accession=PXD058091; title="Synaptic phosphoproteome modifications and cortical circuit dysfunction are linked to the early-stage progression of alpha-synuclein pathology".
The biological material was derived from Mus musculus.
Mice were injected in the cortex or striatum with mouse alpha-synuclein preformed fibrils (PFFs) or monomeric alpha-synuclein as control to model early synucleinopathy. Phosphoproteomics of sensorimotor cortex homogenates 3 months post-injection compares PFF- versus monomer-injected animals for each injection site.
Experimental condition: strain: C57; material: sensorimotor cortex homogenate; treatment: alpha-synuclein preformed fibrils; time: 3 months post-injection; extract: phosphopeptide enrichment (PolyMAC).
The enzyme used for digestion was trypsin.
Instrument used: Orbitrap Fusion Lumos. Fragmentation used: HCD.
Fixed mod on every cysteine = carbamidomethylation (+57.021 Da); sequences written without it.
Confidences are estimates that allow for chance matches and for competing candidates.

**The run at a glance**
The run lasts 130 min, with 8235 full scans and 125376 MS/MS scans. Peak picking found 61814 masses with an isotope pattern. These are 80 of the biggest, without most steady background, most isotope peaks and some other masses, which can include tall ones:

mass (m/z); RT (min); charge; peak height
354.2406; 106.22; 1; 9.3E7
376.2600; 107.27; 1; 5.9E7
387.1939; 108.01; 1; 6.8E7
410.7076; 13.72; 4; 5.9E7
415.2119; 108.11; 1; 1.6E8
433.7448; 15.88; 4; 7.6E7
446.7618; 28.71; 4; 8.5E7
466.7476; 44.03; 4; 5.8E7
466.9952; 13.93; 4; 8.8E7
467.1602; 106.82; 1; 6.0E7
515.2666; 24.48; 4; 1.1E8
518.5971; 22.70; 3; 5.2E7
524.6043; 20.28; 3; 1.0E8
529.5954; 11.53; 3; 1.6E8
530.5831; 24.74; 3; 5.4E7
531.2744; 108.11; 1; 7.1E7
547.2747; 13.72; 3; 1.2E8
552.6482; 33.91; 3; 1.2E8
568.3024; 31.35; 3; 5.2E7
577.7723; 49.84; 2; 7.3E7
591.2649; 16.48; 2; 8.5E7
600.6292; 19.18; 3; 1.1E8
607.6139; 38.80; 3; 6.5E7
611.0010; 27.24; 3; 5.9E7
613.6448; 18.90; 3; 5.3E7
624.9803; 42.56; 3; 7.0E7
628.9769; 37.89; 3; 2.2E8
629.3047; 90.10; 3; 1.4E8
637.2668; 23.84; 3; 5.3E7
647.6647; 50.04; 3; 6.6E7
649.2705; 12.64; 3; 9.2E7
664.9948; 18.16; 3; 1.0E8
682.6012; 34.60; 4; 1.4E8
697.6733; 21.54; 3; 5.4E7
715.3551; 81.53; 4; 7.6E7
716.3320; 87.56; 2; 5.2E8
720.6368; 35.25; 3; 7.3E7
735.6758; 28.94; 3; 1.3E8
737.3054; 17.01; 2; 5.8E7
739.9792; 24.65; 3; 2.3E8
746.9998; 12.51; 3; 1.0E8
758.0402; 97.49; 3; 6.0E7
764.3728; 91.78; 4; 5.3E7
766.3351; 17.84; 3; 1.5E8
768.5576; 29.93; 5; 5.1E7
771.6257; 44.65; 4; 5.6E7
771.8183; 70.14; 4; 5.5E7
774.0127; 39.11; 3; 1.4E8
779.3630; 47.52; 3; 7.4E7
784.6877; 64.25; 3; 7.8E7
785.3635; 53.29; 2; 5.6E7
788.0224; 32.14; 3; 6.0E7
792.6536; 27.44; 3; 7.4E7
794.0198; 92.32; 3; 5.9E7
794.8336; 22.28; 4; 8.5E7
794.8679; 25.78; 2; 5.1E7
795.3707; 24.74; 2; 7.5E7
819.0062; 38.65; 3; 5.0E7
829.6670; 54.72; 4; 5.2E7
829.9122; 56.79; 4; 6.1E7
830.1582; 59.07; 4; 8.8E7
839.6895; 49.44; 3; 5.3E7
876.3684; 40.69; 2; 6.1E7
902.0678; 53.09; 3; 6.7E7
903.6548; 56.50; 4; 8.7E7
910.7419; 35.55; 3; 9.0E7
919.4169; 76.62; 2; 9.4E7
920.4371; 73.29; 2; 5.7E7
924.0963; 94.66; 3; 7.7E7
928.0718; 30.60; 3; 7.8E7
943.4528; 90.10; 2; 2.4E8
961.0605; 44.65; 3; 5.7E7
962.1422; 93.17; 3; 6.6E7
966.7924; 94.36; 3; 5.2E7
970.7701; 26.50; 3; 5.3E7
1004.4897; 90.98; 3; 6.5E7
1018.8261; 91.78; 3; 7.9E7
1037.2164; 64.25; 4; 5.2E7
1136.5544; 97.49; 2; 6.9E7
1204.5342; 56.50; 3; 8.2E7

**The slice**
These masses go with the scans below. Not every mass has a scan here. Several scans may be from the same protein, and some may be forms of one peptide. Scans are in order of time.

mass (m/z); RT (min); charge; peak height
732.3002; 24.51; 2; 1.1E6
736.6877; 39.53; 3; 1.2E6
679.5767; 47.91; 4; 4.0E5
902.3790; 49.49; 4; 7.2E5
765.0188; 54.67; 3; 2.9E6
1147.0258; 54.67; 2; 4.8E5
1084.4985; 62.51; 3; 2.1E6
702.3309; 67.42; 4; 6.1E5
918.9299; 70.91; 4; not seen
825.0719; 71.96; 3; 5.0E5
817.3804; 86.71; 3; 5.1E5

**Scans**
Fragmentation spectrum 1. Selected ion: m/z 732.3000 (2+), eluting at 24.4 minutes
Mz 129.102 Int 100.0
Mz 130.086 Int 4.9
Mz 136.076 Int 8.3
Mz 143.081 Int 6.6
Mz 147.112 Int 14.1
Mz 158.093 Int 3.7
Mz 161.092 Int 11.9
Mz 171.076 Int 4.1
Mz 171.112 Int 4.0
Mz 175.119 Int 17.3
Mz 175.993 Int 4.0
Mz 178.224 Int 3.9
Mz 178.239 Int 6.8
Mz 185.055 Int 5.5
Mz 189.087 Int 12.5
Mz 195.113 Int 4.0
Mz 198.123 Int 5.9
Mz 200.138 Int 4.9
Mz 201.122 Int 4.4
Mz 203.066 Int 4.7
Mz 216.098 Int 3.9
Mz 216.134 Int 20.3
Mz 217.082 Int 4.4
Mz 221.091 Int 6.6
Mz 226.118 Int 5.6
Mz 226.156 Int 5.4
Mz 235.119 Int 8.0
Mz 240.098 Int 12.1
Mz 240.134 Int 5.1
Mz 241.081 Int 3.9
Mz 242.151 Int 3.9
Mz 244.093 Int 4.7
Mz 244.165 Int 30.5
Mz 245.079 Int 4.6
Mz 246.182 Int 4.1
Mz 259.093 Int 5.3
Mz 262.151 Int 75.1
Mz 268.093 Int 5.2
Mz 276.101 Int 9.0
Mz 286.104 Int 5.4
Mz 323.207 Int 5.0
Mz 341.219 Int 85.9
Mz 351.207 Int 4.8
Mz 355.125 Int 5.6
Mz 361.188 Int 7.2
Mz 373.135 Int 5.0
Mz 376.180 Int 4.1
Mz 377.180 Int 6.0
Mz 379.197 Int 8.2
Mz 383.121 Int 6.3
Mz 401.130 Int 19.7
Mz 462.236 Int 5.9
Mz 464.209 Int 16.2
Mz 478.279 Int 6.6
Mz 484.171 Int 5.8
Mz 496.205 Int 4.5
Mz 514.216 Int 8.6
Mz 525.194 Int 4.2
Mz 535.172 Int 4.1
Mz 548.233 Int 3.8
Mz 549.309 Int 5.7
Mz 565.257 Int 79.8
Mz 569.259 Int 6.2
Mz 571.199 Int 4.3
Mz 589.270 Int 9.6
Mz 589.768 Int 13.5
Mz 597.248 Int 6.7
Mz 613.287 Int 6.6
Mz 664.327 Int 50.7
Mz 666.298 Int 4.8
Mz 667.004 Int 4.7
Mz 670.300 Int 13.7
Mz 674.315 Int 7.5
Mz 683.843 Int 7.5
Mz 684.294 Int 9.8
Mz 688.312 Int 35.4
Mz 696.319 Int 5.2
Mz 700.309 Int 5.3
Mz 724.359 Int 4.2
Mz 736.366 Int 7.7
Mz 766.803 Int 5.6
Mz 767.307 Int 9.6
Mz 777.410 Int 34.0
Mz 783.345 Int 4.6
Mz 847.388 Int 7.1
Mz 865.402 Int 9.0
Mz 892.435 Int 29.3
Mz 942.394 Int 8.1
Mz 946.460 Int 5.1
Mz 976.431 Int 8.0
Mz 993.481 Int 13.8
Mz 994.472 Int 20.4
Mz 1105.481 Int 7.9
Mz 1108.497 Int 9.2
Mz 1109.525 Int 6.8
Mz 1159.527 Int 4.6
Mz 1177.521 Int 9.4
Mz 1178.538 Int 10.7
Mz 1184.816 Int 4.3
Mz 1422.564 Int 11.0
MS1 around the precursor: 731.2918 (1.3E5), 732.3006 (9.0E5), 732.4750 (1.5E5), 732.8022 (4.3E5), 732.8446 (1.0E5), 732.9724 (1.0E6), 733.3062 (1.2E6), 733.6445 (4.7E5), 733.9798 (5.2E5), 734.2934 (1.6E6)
Proposed peptides: {"STS[+79.9663]DTDLVTSDSR": "98%"}
What each peak is: 175.119 -> y1, 262.151 -> y2, 377.180 -> y3, 464.209 -> y4, 565.257 -> y5, 664.327 -> y6, 777.410 -> y7, 892.435 -> y8, 993.481 -> y9, 189.087 -> b2, 158.093 -> y1-NH3, 548.233 -> y5-NH3, 589.270 -> y11-H3PO4^2, 171.076 -> b2-H2O, 373.135 -> b4-H3PO4, 161.092 -> a2, 589.768 -> y11-H3PO4^2 iso1

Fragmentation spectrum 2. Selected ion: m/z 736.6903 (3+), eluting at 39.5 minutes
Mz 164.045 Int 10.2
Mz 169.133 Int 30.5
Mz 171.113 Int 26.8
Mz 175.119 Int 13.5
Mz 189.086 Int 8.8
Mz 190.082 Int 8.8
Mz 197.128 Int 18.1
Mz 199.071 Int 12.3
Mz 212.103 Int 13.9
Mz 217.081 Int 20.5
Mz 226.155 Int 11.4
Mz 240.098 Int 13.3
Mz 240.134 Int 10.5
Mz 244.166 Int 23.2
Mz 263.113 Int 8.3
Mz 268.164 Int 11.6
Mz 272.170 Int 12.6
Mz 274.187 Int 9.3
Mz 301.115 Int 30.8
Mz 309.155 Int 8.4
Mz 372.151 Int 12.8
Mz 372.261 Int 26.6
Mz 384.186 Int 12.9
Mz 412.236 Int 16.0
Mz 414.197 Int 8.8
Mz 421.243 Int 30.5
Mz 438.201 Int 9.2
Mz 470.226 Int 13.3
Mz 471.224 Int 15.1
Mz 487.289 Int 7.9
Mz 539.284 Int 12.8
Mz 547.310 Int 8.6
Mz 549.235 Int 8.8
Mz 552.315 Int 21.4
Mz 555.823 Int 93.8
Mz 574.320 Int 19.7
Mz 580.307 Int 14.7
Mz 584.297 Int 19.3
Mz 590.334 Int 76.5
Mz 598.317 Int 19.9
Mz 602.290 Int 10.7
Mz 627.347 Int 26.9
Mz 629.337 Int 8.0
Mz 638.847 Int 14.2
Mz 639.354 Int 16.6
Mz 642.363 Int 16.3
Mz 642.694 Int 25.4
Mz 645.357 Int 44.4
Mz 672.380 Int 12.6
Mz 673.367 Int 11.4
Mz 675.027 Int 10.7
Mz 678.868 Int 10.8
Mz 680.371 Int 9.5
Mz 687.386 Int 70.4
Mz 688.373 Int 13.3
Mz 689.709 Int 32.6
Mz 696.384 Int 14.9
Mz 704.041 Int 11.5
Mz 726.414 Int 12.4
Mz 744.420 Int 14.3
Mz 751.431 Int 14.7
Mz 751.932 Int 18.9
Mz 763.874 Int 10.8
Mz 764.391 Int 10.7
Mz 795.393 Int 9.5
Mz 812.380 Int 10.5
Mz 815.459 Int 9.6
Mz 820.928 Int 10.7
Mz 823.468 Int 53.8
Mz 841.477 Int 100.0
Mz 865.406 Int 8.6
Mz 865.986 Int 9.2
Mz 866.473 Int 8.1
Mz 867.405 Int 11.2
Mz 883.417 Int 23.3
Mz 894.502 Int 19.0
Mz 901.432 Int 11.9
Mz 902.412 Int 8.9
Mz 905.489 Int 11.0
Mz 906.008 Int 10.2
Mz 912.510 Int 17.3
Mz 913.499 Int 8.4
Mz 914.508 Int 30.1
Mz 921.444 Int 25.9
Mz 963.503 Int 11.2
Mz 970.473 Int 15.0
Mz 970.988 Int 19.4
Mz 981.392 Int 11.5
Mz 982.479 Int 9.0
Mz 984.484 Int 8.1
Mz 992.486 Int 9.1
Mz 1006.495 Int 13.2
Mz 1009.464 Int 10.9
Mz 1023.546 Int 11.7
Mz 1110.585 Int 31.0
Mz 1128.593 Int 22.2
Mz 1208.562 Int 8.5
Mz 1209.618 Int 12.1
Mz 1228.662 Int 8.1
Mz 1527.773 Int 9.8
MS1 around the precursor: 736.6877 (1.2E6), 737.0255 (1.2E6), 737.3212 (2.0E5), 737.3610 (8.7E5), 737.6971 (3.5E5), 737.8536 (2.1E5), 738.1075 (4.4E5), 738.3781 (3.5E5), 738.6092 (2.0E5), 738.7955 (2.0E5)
Proposed peptides: {"VADGQIS[+79.9663]TEVSEAPVASDKPK": "45%", "VADGQIST[+79.9663]EVSEAPVASDKPK": "30%", "VADGQISTEVS[+79.9663]EAPVASDKPK": "20%"}
The peaks do not settle the modification site.
What each peak is, assuming the first: 244.166 -> y2, 372.261 -> y3, 487.289 -> y4, 574.320 -> y5, 645.357 -> y6, 744.420 -> y7, 841.477 -> y8, 421.243 -> y8^2, 912.510 -> y9, 1128.593 -> y11, 171.113 -> b2, 471.224 -> b5, 981.392 -> b9, 226.155 -> y2-H2O, 627.347 -> y6-H2O, 726.414 -> y7-H2O, 823.468 -> y8-H2O, 412.236 -> y8-H2O^2, 894.502 -> y9-H2O, 1023.546 -> y10-H2O, 1110.585 -> y11-H2O, 883.417 -> b9-H3PO4, 982.479 -> b10-H3PO4, 268.164 -> APV internal, 301.115 -> DGQ internal, 372.151 -> ADGQ internal, 414.197 -> DGQI internal, 470.226 -> PVASD internal, 598.317 -> PVASDK internal

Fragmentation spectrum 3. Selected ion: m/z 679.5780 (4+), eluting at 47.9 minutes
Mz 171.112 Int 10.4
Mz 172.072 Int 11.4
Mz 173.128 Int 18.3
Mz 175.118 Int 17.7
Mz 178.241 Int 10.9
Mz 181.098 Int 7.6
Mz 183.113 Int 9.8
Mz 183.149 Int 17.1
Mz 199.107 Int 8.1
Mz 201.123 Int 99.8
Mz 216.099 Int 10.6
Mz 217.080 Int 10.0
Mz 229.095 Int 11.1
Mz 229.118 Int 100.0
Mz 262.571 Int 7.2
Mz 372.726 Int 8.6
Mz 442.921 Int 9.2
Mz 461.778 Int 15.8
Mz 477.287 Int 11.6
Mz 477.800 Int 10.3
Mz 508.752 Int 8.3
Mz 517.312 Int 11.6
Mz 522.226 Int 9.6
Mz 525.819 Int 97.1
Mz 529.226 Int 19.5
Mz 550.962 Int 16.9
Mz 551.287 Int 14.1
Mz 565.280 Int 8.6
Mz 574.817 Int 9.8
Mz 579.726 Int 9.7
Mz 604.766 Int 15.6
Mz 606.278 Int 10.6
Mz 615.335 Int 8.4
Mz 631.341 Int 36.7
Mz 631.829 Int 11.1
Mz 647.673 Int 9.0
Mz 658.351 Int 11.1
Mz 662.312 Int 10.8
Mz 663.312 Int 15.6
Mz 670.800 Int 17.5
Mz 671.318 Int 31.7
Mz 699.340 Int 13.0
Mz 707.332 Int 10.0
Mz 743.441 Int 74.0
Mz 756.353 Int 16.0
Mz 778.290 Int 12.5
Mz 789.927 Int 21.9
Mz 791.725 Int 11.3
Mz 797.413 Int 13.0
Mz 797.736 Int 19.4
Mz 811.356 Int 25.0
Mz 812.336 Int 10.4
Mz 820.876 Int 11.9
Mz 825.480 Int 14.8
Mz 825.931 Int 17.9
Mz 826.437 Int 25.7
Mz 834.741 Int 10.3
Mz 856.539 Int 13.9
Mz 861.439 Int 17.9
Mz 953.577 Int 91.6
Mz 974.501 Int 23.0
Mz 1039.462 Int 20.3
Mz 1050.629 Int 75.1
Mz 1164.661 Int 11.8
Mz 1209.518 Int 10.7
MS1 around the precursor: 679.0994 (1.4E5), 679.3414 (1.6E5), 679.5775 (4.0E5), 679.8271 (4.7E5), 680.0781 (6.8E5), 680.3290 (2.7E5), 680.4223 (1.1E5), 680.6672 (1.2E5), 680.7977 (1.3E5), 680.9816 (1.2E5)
Proposed peptides: {"VEMPRQNS[+79.9663]DPTSENPPLPTRIEK": "90%"}
What each peak is: 743.441 -> y6, 953.577 -> y8, 477.287 -> y8^2, 1050.629 -> y9, 525.819 -> y9^2, 789.927 -> y14^2, 229.118 -> b2, 1039.462 -> b9-H3PO4, 201.123 -> a2, 171.112 -> PT-CO internal, 181.098 -> PT-H2O internal, 199.107 -> PT internal, 217.080 -> SE internal, 529.226 -> PTSEN internal, 778.290 -> PRQNS[+79.9663]D internal

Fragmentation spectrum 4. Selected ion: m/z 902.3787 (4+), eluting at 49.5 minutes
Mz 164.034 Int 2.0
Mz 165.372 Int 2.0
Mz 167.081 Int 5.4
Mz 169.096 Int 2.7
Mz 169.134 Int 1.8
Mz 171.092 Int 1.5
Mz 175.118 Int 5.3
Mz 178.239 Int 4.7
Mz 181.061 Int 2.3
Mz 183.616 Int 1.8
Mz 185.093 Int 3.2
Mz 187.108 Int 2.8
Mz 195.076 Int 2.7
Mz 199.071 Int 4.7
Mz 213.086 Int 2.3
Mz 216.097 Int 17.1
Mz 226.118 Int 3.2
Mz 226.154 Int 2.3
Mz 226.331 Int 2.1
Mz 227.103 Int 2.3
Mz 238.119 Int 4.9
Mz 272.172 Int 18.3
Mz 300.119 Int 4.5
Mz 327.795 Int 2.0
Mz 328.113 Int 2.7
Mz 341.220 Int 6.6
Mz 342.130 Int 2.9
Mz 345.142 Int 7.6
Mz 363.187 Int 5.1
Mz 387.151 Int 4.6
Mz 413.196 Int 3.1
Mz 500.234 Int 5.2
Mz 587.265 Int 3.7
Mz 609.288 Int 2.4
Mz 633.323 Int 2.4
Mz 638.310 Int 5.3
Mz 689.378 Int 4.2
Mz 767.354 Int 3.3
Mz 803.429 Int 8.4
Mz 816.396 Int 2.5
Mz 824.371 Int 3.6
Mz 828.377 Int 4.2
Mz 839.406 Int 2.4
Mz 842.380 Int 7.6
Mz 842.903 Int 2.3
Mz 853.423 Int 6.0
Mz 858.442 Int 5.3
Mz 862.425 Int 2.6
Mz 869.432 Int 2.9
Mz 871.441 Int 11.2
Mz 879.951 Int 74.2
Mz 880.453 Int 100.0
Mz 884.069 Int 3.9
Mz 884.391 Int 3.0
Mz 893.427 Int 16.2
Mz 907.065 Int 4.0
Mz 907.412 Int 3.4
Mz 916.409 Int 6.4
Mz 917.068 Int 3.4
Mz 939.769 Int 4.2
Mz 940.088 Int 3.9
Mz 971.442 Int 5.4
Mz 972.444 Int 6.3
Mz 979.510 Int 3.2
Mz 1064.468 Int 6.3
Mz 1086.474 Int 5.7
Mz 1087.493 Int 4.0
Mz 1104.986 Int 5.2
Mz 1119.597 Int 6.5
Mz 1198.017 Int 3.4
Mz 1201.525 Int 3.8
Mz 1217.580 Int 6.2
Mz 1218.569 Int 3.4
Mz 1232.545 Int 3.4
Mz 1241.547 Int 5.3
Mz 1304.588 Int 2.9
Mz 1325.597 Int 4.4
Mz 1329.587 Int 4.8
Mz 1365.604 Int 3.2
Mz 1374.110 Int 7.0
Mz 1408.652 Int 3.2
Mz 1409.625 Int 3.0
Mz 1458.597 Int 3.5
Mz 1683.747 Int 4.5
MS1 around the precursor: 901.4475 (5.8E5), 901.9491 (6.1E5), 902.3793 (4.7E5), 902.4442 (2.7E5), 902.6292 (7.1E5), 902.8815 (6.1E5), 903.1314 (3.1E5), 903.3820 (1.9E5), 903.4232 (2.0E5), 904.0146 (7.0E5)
Proposed peptides: {"SQETSCPS[+79.9663]PASSVASHETPKEGADDFGEFQSEK": "50%", "SQETS[+79.9663]CPSPASSVASHETPKEGADDFGEFQSEK": "20%", "SQET[+79.9663]SCPSPASSVASHETPKEGADDFGEFQSEK": "10%"}
The peaks do not settle the modification site.
What each peak is, assuming the first: 363.187 -> y3, 638.310 -> y5, 767.354 -> y6, 824.371 -> y7, 971.442 -> y8, 1086.474 -> y9, 1458.597 -> y13, 1683.747 -> y15, 842.380 -> y15^2, 1104.986 -> y20^2, 1198.017 -> y22^2, 1241.547 -> y23^2, 1325.597 -> y25^2, 884.069 -> y25^3, 216.097 -> b2, 345.142 -> b3, 884.391 -> y16-NH3^2, 1232.545 -> y23-H2O^2, 1408.652 -> y27-H3PO4^2, 199.071 -> b2-NH3, 328.113 -> b3-NH3, 972.444 -> y8 iso1

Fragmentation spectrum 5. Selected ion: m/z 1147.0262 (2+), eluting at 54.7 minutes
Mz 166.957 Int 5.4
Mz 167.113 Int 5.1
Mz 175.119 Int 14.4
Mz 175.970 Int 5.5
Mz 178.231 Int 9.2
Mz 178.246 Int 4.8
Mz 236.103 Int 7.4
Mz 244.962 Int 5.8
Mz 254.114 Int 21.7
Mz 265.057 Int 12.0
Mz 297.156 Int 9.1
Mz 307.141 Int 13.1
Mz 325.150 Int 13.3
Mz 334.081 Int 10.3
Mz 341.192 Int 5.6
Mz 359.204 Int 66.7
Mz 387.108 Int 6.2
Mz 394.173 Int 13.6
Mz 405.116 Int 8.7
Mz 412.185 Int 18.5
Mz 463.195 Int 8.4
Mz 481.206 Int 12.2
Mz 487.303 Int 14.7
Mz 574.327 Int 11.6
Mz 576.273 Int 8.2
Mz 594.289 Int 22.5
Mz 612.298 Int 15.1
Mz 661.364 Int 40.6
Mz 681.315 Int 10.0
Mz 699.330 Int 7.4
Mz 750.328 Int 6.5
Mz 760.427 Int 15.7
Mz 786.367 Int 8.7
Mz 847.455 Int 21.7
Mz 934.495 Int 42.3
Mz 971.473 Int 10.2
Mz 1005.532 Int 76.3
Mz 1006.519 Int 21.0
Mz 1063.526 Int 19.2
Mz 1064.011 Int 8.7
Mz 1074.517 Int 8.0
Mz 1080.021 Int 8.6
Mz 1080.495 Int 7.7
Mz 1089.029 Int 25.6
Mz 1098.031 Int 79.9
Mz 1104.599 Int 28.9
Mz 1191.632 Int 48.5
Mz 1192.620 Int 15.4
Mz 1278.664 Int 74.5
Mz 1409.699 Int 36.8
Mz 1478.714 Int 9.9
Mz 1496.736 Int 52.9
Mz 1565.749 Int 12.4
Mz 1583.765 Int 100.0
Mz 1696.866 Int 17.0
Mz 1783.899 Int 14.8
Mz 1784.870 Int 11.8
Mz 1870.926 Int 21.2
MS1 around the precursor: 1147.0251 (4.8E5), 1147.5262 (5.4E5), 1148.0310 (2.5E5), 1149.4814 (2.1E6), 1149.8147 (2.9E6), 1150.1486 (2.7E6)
Proposed peptides: {"S[+79.9663]PSASSLSSMSSVASSVSSKPSR": "85%", "SPS[+79.9663]ASSLSSMSSVASSVSSKPSR": "10%"}
The peaks do not settle the modification site.
What each peak is, assuming the first: 175.119 -> y1, 359.204 -> y3, 487.303 -> y4, 574.327 -> y5, 661.364 -> y6, 760.427 -> y7, 847.455 -> y8, 934.495 -> y9, 1005.532 -> y10, 1104.599 -> y11, 1191.632 -> y12, 1278.664 -> y13, 1409.699 -> y14, 1496.736 -> y15, 1583.765 -> y16, 1696.866 -> y17, 1783.899 -> y18, 1870.926 -> y19, 971.473 -> y20^2, 1063.526 -> y22^2, 265.057 -> b2, 341.192 -> y3-H2O, 1478.714 -> y15-H2O, 1565.749 -> y16-H2O, 254.114 -> b3-H3PO4, 334.081 -> b3-H2O, 325.150 -> b4-H3PO4, 405.116 -> b4-H2O, 412.185 -> b5-H3PO4, 612.298 -> b7-H3PO4, 699.330 -> b8-H3PO4, 786.367 -> b9-H3PO4, 1098.031 -> prec-H3PO4^2

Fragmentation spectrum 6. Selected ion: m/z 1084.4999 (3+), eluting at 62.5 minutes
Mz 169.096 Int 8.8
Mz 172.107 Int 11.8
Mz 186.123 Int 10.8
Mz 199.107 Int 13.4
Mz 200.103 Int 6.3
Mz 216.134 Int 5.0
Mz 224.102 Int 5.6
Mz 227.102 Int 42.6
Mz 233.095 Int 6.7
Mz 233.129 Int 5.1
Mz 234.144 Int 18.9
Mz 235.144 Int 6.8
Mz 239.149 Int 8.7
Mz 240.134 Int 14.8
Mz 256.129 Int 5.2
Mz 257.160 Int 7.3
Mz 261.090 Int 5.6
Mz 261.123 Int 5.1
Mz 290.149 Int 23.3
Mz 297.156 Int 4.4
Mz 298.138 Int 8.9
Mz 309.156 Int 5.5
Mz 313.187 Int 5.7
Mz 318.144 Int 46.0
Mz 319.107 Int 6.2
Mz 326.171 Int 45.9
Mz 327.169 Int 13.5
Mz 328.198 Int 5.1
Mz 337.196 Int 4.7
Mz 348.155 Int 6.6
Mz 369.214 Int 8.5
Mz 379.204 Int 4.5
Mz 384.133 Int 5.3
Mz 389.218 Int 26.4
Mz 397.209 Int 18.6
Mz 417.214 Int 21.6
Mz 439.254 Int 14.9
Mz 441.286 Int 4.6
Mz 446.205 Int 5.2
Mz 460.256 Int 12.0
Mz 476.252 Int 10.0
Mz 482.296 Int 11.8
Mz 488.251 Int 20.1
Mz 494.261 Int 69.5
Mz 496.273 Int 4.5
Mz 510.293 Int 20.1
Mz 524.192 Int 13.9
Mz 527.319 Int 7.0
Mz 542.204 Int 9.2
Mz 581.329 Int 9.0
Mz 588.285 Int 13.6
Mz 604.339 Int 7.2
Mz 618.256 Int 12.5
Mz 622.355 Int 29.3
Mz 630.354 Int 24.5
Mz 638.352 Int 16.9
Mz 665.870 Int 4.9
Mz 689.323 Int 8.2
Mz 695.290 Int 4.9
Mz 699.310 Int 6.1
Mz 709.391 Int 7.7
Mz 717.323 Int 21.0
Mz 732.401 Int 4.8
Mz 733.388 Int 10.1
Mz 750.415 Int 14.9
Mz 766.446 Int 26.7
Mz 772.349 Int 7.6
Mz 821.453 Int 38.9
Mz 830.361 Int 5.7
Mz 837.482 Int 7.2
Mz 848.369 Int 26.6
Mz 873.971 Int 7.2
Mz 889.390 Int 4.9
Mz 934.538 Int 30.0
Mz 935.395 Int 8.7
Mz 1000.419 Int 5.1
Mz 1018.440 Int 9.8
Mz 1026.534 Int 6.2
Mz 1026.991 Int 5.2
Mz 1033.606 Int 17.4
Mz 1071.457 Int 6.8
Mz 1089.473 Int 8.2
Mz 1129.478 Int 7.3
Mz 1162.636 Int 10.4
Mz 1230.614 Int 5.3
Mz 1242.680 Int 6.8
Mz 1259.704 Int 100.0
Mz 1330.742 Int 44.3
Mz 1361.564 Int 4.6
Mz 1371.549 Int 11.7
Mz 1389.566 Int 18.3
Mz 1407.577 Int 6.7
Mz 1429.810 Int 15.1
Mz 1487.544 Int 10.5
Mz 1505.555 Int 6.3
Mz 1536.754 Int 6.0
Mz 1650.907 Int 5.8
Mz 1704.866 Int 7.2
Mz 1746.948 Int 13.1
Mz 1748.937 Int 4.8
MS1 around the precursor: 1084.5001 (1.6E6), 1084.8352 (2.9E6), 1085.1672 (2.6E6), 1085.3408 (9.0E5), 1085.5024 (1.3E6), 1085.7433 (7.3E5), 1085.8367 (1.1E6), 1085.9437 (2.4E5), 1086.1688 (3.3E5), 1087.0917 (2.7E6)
Proposed peptides: {"MEGKGDVMSTACGT[+79.9663]PGYVAPEVLAQKPYSK": "45%", "MEGKGDVMST[+79.9663]ACGTPGYVAPEVLAQKPYSK": "45%", "MEGKGDVMS[+79.9663]TACGTPGYVAPEVLAQKPYSK": "5%"}
The peaks do not settle the modification site.
What each peak is, assuming the first: 234.144 -> y2, 397.209 -> y3, 199.107 -> y3^2, 494.261 -> y4, 622.355 -> y5, 750.415 -> y6, 821.453 -> y7, 934.538 -> y8, 1033.606 -> y9, 1162.636 -> y10, 1259.704 -> y11, 630.354 -> y11^2, 1330.742 -> y12, 665.870 -> y12^2, 1429.810 -> y13, 1746.948 -> y16, 873.971 -> y16^2, 261.090 -> b2, 446.205 -> b4, 618.256 -> b6, 717.323 -> b7, 848.369 -> b8, 935.395 -> b9, 1505.555 -> b14, 216.134 -> y2-H2O, 379.204 -> y3-H2O, 476.252 -> y4-H2O, 604.339 -> y5-H2O, 732.401 -> y6-H2O, 733.388 -> y6-NH3, 1242.680 -> y11-NH3, 699.310 -> b7-H2O, 830.361 -> b8-H2O, 1018.440 -> b10-H2O, 1089.473 -> b11-H2O, 1407.577 -> b14-H3PO4, 1487.544 -> b14-H2O, 233.095 -> a2, 169.096 -> AP internal, 172.107 -> AQ-CO internal, 186.123 -> GK internal, 200.103 -> AQ internal, 227.102 -> PE internal, 233.129 -> PY-CO internal, 257.160 -> QK internal, 261.123 -> PY internal, 298.138 -> APE internal, 313.187 -> LAQ internal, 318.144 -> PGY internal, 326.171 -> PEV internal, 328.198 -> AQK internal, 348.155 -> PYS internal, 389.218 -> KPY internal, 417.214 -> PGYV internal, 439.254 -> PEVL internal, 441.286 -> LAQK internal, 488.251 -> PGYVA internal, 510.293 -> PEVLA internal, 638.352 -> PEVLAQ internal

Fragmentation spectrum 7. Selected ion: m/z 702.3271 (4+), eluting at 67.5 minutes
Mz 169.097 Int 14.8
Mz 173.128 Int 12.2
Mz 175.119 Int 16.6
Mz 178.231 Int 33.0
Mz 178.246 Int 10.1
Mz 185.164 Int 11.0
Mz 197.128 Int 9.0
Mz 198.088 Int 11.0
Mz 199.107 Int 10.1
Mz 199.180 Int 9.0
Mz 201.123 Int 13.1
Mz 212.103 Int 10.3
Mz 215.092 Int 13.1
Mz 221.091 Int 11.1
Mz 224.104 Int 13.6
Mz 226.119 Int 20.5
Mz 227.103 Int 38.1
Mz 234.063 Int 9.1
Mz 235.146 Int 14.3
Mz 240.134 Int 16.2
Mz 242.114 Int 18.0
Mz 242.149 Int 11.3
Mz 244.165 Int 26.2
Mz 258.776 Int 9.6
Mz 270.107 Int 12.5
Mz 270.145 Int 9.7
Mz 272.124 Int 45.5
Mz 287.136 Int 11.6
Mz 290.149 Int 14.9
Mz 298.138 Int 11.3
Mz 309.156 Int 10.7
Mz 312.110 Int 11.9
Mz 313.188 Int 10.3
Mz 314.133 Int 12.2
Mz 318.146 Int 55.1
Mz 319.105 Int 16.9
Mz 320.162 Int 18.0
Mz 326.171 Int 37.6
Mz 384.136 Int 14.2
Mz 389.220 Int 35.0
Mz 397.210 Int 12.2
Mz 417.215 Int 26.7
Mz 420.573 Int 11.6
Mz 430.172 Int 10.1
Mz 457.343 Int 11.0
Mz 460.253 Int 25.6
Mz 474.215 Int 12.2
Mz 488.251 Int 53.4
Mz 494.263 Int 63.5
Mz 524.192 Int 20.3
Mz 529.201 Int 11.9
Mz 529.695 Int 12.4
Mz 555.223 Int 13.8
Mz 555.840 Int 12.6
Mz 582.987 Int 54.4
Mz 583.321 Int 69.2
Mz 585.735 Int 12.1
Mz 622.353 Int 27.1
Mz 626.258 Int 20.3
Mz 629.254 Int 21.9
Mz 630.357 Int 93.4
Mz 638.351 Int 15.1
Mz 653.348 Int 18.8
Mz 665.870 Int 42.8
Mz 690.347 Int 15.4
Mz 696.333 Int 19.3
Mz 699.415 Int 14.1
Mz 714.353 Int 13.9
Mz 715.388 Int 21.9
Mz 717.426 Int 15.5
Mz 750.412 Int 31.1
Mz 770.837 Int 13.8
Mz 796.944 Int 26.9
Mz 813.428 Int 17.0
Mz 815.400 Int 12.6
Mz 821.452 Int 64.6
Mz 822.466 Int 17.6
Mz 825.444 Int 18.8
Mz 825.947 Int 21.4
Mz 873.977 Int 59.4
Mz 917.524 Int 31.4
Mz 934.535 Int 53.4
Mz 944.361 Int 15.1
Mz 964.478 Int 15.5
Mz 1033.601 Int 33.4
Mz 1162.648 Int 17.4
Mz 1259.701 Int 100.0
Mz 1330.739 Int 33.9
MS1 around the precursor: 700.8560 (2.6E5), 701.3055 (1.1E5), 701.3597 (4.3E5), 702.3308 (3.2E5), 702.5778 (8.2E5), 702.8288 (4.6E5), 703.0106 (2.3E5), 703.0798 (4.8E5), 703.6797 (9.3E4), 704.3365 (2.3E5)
Proposed peptides: {"GDVMSTACGT[+79.9663]PGYVAPEVLAQKPYSK": "60%", "GDVMS[+79.9663]TACGTPGYVAPEVLAQKPYSK": "20%", "GDVMST[+79.9663]ACGTPGYVAPEVLAQKPYSK": "15%"}
The peaks do not settle the modification site.
What each peak is, assuming the first: 397.210 -> y3, 199.107 -> y3^2, 494.263 -> y4, 622.353 -> y5, 750.412 -> y6, 821.452 -> y7, 934.535 -> y8, 1033.601 -> y9, 1162.648 -> y10, 1259.701 -> y11, 630.357 -> y11^2, 420.573 -> y11^3, 1330.739 -> y12, 665.870 -> y12^2, 796.944 -> y14^2, 825.444 -> y15^2, 873.977 -> y16^2, 582.987 -> y16^3, 964.478 -> y17^2, 272.124 -> b3, 917.524 -> y8-NH3, 169.097 -> AP internal, 221.091 -> GY internal, 227.103 -> PE internal, 298.138 -> APE internal, 313.188 -> LAQ internal, 318.146 -> PGY internal, 320.162 -> GYV internal, 326.171 -> PEV internal, 389.220 -> KPY internal, 417.215 -> PGYV internal, 488.251 -> PGYVA internal, 638.351 -> PEVLAQ internal, 583.321 -> y16^3 iso1, 825.947 -> y15^2 iso1

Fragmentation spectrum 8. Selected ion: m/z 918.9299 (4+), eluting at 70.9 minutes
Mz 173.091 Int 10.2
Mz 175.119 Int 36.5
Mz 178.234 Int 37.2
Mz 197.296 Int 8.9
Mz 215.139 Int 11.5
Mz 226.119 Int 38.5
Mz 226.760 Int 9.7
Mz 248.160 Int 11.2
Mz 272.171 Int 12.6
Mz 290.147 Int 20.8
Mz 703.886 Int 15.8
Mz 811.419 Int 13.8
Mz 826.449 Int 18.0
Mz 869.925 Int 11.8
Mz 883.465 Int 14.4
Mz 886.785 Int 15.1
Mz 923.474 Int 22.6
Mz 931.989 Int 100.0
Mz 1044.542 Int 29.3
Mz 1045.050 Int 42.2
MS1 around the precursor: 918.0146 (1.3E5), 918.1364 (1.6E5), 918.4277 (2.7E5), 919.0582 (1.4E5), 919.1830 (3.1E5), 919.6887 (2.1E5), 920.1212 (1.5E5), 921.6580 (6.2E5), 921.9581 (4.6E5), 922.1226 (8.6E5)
Proposed peptides: {"TAST[+79.9663]PT[+79.9663]PPQTGGSLEPQPNGESPQVAVIIRPDDR": "15%", "TAST[+79.9663]PTPPQTGGS[+79.9663]LEPQPNGESPQVAVIIRPDDR": "5%", "TAS[+79.9663]T[+79.9663]PTPPQTGGSLEPQPNGESPQVAVIIRPDDR": "5%", "TASTPT[+79.9663]PPQTGGS[+79.9663]LEPQPNGESPQVAVIIRPDDR": "5%"}
The peaks do not settle the modification site.
What each peak is, assuming the first: 175.119 -> y1, 290.147 -> y2, 826.449 -> y15^2, 883.465 -> y16^2, 931.989 -> y17^2, 1044.542 -> y19^2, 173.091 -> b2, 923.474 -> y17-NH3^2, 226.119 -> PQ internal, 1045.050 -> y19^2 iso1

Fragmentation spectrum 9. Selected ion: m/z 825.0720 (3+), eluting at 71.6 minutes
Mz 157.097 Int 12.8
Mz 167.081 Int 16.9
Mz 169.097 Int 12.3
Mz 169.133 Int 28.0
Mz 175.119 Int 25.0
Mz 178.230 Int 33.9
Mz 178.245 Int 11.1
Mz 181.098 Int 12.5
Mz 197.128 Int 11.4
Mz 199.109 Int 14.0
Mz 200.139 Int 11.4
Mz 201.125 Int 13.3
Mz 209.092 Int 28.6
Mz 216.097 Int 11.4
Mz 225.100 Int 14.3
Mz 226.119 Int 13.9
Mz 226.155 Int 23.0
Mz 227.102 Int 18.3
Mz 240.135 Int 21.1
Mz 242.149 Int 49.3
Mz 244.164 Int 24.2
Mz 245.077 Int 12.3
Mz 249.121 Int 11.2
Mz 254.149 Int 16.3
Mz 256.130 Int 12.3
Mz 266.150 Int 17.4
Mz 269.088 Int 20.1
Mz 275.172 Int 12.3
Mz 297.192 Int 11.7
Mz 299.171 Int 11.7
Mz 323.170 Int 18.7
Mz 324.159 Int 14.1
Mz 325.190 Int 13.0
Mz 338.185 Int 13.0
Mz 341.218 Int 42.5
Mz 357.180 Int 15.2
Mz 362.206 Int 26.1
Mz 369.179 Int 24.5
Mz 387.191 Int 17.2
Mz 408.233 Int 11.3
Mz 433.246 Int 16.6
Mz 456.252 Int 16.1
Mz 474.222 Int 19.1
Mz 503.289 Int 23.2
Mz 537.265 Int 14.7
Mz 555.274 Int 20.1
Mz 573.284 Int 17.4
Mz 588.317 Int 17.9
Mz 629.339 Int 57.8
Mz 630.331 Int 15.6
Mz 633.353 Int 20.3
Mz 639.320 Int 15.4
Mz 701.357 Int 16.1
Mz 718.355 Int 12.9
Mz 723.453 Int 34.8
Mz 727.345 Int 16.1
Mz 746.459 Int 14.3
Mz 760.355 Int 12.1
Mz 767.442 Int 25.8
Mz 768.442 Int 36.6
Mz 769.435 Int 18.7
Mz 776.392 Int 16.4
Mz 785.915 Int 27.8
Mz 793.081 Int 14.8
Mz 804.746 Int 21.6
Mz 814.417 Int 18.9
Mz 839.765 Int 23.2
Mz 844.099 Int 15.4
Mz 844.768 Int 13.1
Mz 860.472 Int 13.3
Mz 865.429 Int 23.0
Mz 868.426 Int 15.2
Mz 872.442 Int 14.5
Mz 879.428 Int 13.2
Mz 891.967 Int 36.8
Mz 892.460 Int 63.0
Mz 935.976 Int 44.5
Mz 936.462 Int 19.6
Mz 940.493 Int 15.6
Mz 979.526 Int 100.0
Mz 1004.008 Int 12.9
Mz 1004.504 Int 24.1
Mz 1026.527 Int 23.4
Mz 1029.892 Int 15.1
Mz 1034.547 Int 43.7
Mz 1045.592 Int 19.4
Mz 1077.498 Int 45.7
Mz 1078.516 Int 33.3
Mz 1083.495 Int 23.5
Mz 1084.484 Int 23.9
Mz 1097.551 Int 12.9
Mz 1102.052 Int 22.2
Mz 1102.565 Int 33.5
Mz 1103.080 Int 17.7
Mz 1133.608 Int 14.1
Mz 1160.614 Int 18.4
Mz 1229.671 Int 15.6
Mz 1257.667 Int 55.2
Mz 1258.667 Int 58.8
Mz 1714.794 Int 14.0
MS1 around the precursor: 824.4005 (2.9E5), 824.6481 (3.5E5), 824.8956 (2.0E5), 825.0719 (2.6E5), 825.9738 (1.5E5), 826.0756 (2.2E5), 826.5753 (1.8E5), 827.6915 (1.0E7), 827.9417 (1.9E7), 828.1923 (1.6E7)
Proposed peptides: {"LQLGSSLDSSNAS[+79.9663]VSSNLSLASQK": "40%", "LQLGSSLDSS[+79.9663]NASVSSNLSLASQK": "15%", "LQLGS[+79.9663]SLDSSNASVSSNLSLASQK": "10%", "LQLGSSLDS[+79.9663]SNASVSSNLSLASQK": "10%"}
The peaks do not settle the modification site.
What each peak is, assuming the first: 275.172 -> y2, 362.206 -> y3, 433.246 -> y4, 633.353 -> y6, 860.472 -> y8, 1034.547 -> y10, 1133.608 -> y11, 242.149 -> b2, 814.417 -> b8

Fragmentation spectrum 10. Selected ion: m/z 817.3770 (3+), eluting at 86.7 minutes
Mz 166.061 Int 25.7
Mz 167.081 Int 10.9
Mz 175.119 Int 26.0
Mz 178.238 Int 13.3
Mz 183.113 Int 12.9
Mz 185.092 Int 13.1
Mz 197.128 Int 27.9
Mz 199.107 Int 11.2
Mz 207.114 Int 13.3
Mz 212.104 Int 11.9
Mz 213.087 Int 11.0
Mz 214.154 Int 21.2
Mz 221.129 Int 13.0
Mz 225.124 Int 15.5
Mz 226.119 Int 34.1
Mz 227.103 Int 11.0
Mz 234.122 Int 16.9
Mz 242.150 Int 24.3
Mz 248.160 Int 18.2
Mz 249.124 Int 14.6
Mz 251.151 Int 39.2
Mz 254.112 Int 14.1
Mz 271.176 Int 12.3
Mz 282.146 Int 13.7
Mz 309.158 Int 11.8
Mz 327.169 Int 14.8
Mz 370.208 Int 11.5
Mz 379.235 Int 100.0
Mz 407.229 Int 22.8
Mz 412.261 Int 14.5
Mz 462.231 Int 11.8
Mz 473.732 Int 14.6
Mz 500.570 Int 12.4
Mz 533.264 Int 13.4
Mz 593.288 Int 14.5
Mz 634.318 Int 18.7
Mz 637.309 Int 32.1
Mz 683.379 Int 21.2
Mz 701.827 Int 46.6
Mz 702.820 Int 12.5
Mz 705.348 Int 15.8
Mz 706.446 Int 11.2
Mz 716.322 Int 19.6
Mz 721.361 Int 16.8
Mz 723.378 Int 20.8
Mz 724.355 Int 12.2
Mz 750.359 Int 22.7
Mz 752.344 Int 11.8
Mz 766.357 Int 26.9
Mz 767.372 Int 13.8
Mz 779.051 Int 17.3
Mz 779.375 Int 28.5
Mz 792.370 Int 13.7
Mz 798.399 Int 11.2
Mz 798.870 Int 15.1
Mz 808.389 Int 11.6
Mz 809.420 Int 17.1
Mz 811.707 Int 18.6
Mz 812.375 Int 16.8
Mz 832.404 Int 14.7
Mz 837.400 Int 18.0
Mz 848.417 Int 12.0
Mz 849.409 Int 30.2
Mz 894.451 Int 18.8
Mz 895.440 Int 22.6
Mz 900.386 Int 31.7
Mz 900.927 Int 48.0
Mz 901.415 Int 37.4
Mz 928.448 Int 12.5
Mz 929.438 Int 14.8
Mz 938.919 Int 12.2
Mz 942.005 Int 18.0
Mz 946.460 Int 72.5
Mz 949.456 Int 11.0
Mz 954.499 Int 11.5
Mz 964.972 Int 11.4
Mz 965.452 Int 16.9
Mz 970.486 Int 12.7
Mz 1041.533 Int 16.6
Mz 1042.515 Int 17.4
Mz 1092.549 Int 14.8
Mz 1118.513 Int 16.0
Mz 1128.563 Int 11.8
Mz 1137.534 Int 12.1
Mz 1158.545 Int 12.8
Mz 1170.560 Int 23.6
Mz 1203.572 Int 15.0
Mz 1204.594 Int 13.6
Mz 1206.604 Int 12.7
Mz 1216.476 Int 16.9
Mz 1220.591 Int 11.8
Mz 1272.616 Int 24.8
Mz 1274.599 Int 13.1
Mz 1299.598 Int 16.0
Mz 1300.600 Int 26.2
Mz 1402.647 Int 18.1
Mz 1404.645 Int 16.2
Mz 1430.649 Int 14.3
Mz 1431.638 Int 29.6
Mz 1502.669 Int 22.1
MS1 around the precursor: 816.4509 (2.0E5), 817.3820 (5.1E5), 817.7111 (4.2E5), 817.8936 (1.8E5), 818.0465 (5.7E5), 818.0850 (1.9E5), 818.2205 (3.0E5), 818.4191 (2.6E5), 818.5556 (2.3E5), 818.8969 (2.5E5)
Proposed peptides: {"QLS[+79.9663]LEGAGLAMEEFKENTSSTK": "90%"}
What each peak is: 248.160 -> y2, 637.309 -> y6, 766.357 -> y7, 894.451 -> y8, 1041.533 -> y9, 1170.560 -> y10, 1299.598 -> y11, 1430.649 -> y12, 242.150 -> b2, 798.870 -> y14-H2O^2, 225.124 -> b2-NH3, 214.154 -> a2, 811.707 -> prec-NH3^3

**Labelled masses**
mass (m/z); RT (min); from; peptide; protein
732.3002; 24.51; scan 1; STS[+79.9663]DTDLVTSDSR; Hecw1
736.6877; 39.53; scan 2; VADGQIS[+79.9663]TEVSEAPVASDKPK (site uncertain); Slc6a1
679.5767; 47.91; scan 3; VEMPRQNS[+79.9663]DPTSENPPLPTRIEK; Tnik
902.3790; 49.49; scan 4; SQETSCPS[+79.9663]PASSVASHETPKEGADDFGEFQSEK (site uncertain); Synrg
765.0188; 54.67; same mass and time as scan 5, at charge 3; S[+79.9663]PSASSLSSMSSVASSVSSKPSR (site uncertain); Clip1
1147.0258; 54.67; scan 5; S[+79.9663]PSASSLSSMSSVASSVSSKPSR (site uncertain); Clip1
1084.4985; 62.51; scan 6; MEGKGDVMSTACGT[+79.9663]PGYVAPEVLAQKPYSK (site uncertain); Camk1d
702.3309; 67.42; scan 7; GDVMSTACGT[+79.9663]PGYVAPEVLAQKPYSK (site uncertain); Camk1d
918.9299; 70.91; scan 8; TAST[+79.9663]PT[+79.9663]PPQTGGSLEPQPNGESPQVAVIIRPDDR (only a guess); Eif4g1, if the peptide is right
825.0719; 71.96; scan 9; LQLGSSLDSSNAS[+79.9663]VSSNLSLASQK (only a guess); Camk1d, if the peptide is right
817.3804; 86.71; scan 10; QLS[+79.9663]LEGAGLAMEEFKENTSSTK; Synrg

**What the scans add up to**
- Scans 4 and 10: 2 peptides of Synergin gamma (Synrg, Q5SV85). These scans cover residues 742-763 and 991-1023 of its 1306 residues.
- Scans 6 and 7: 2 peptides of Calcium/calmodulin-dependent protein kinase type 1D (Camk1d, Q8BW96). These scans cover residues 171-200 of its 385 residues. Scan 9 may belong here too.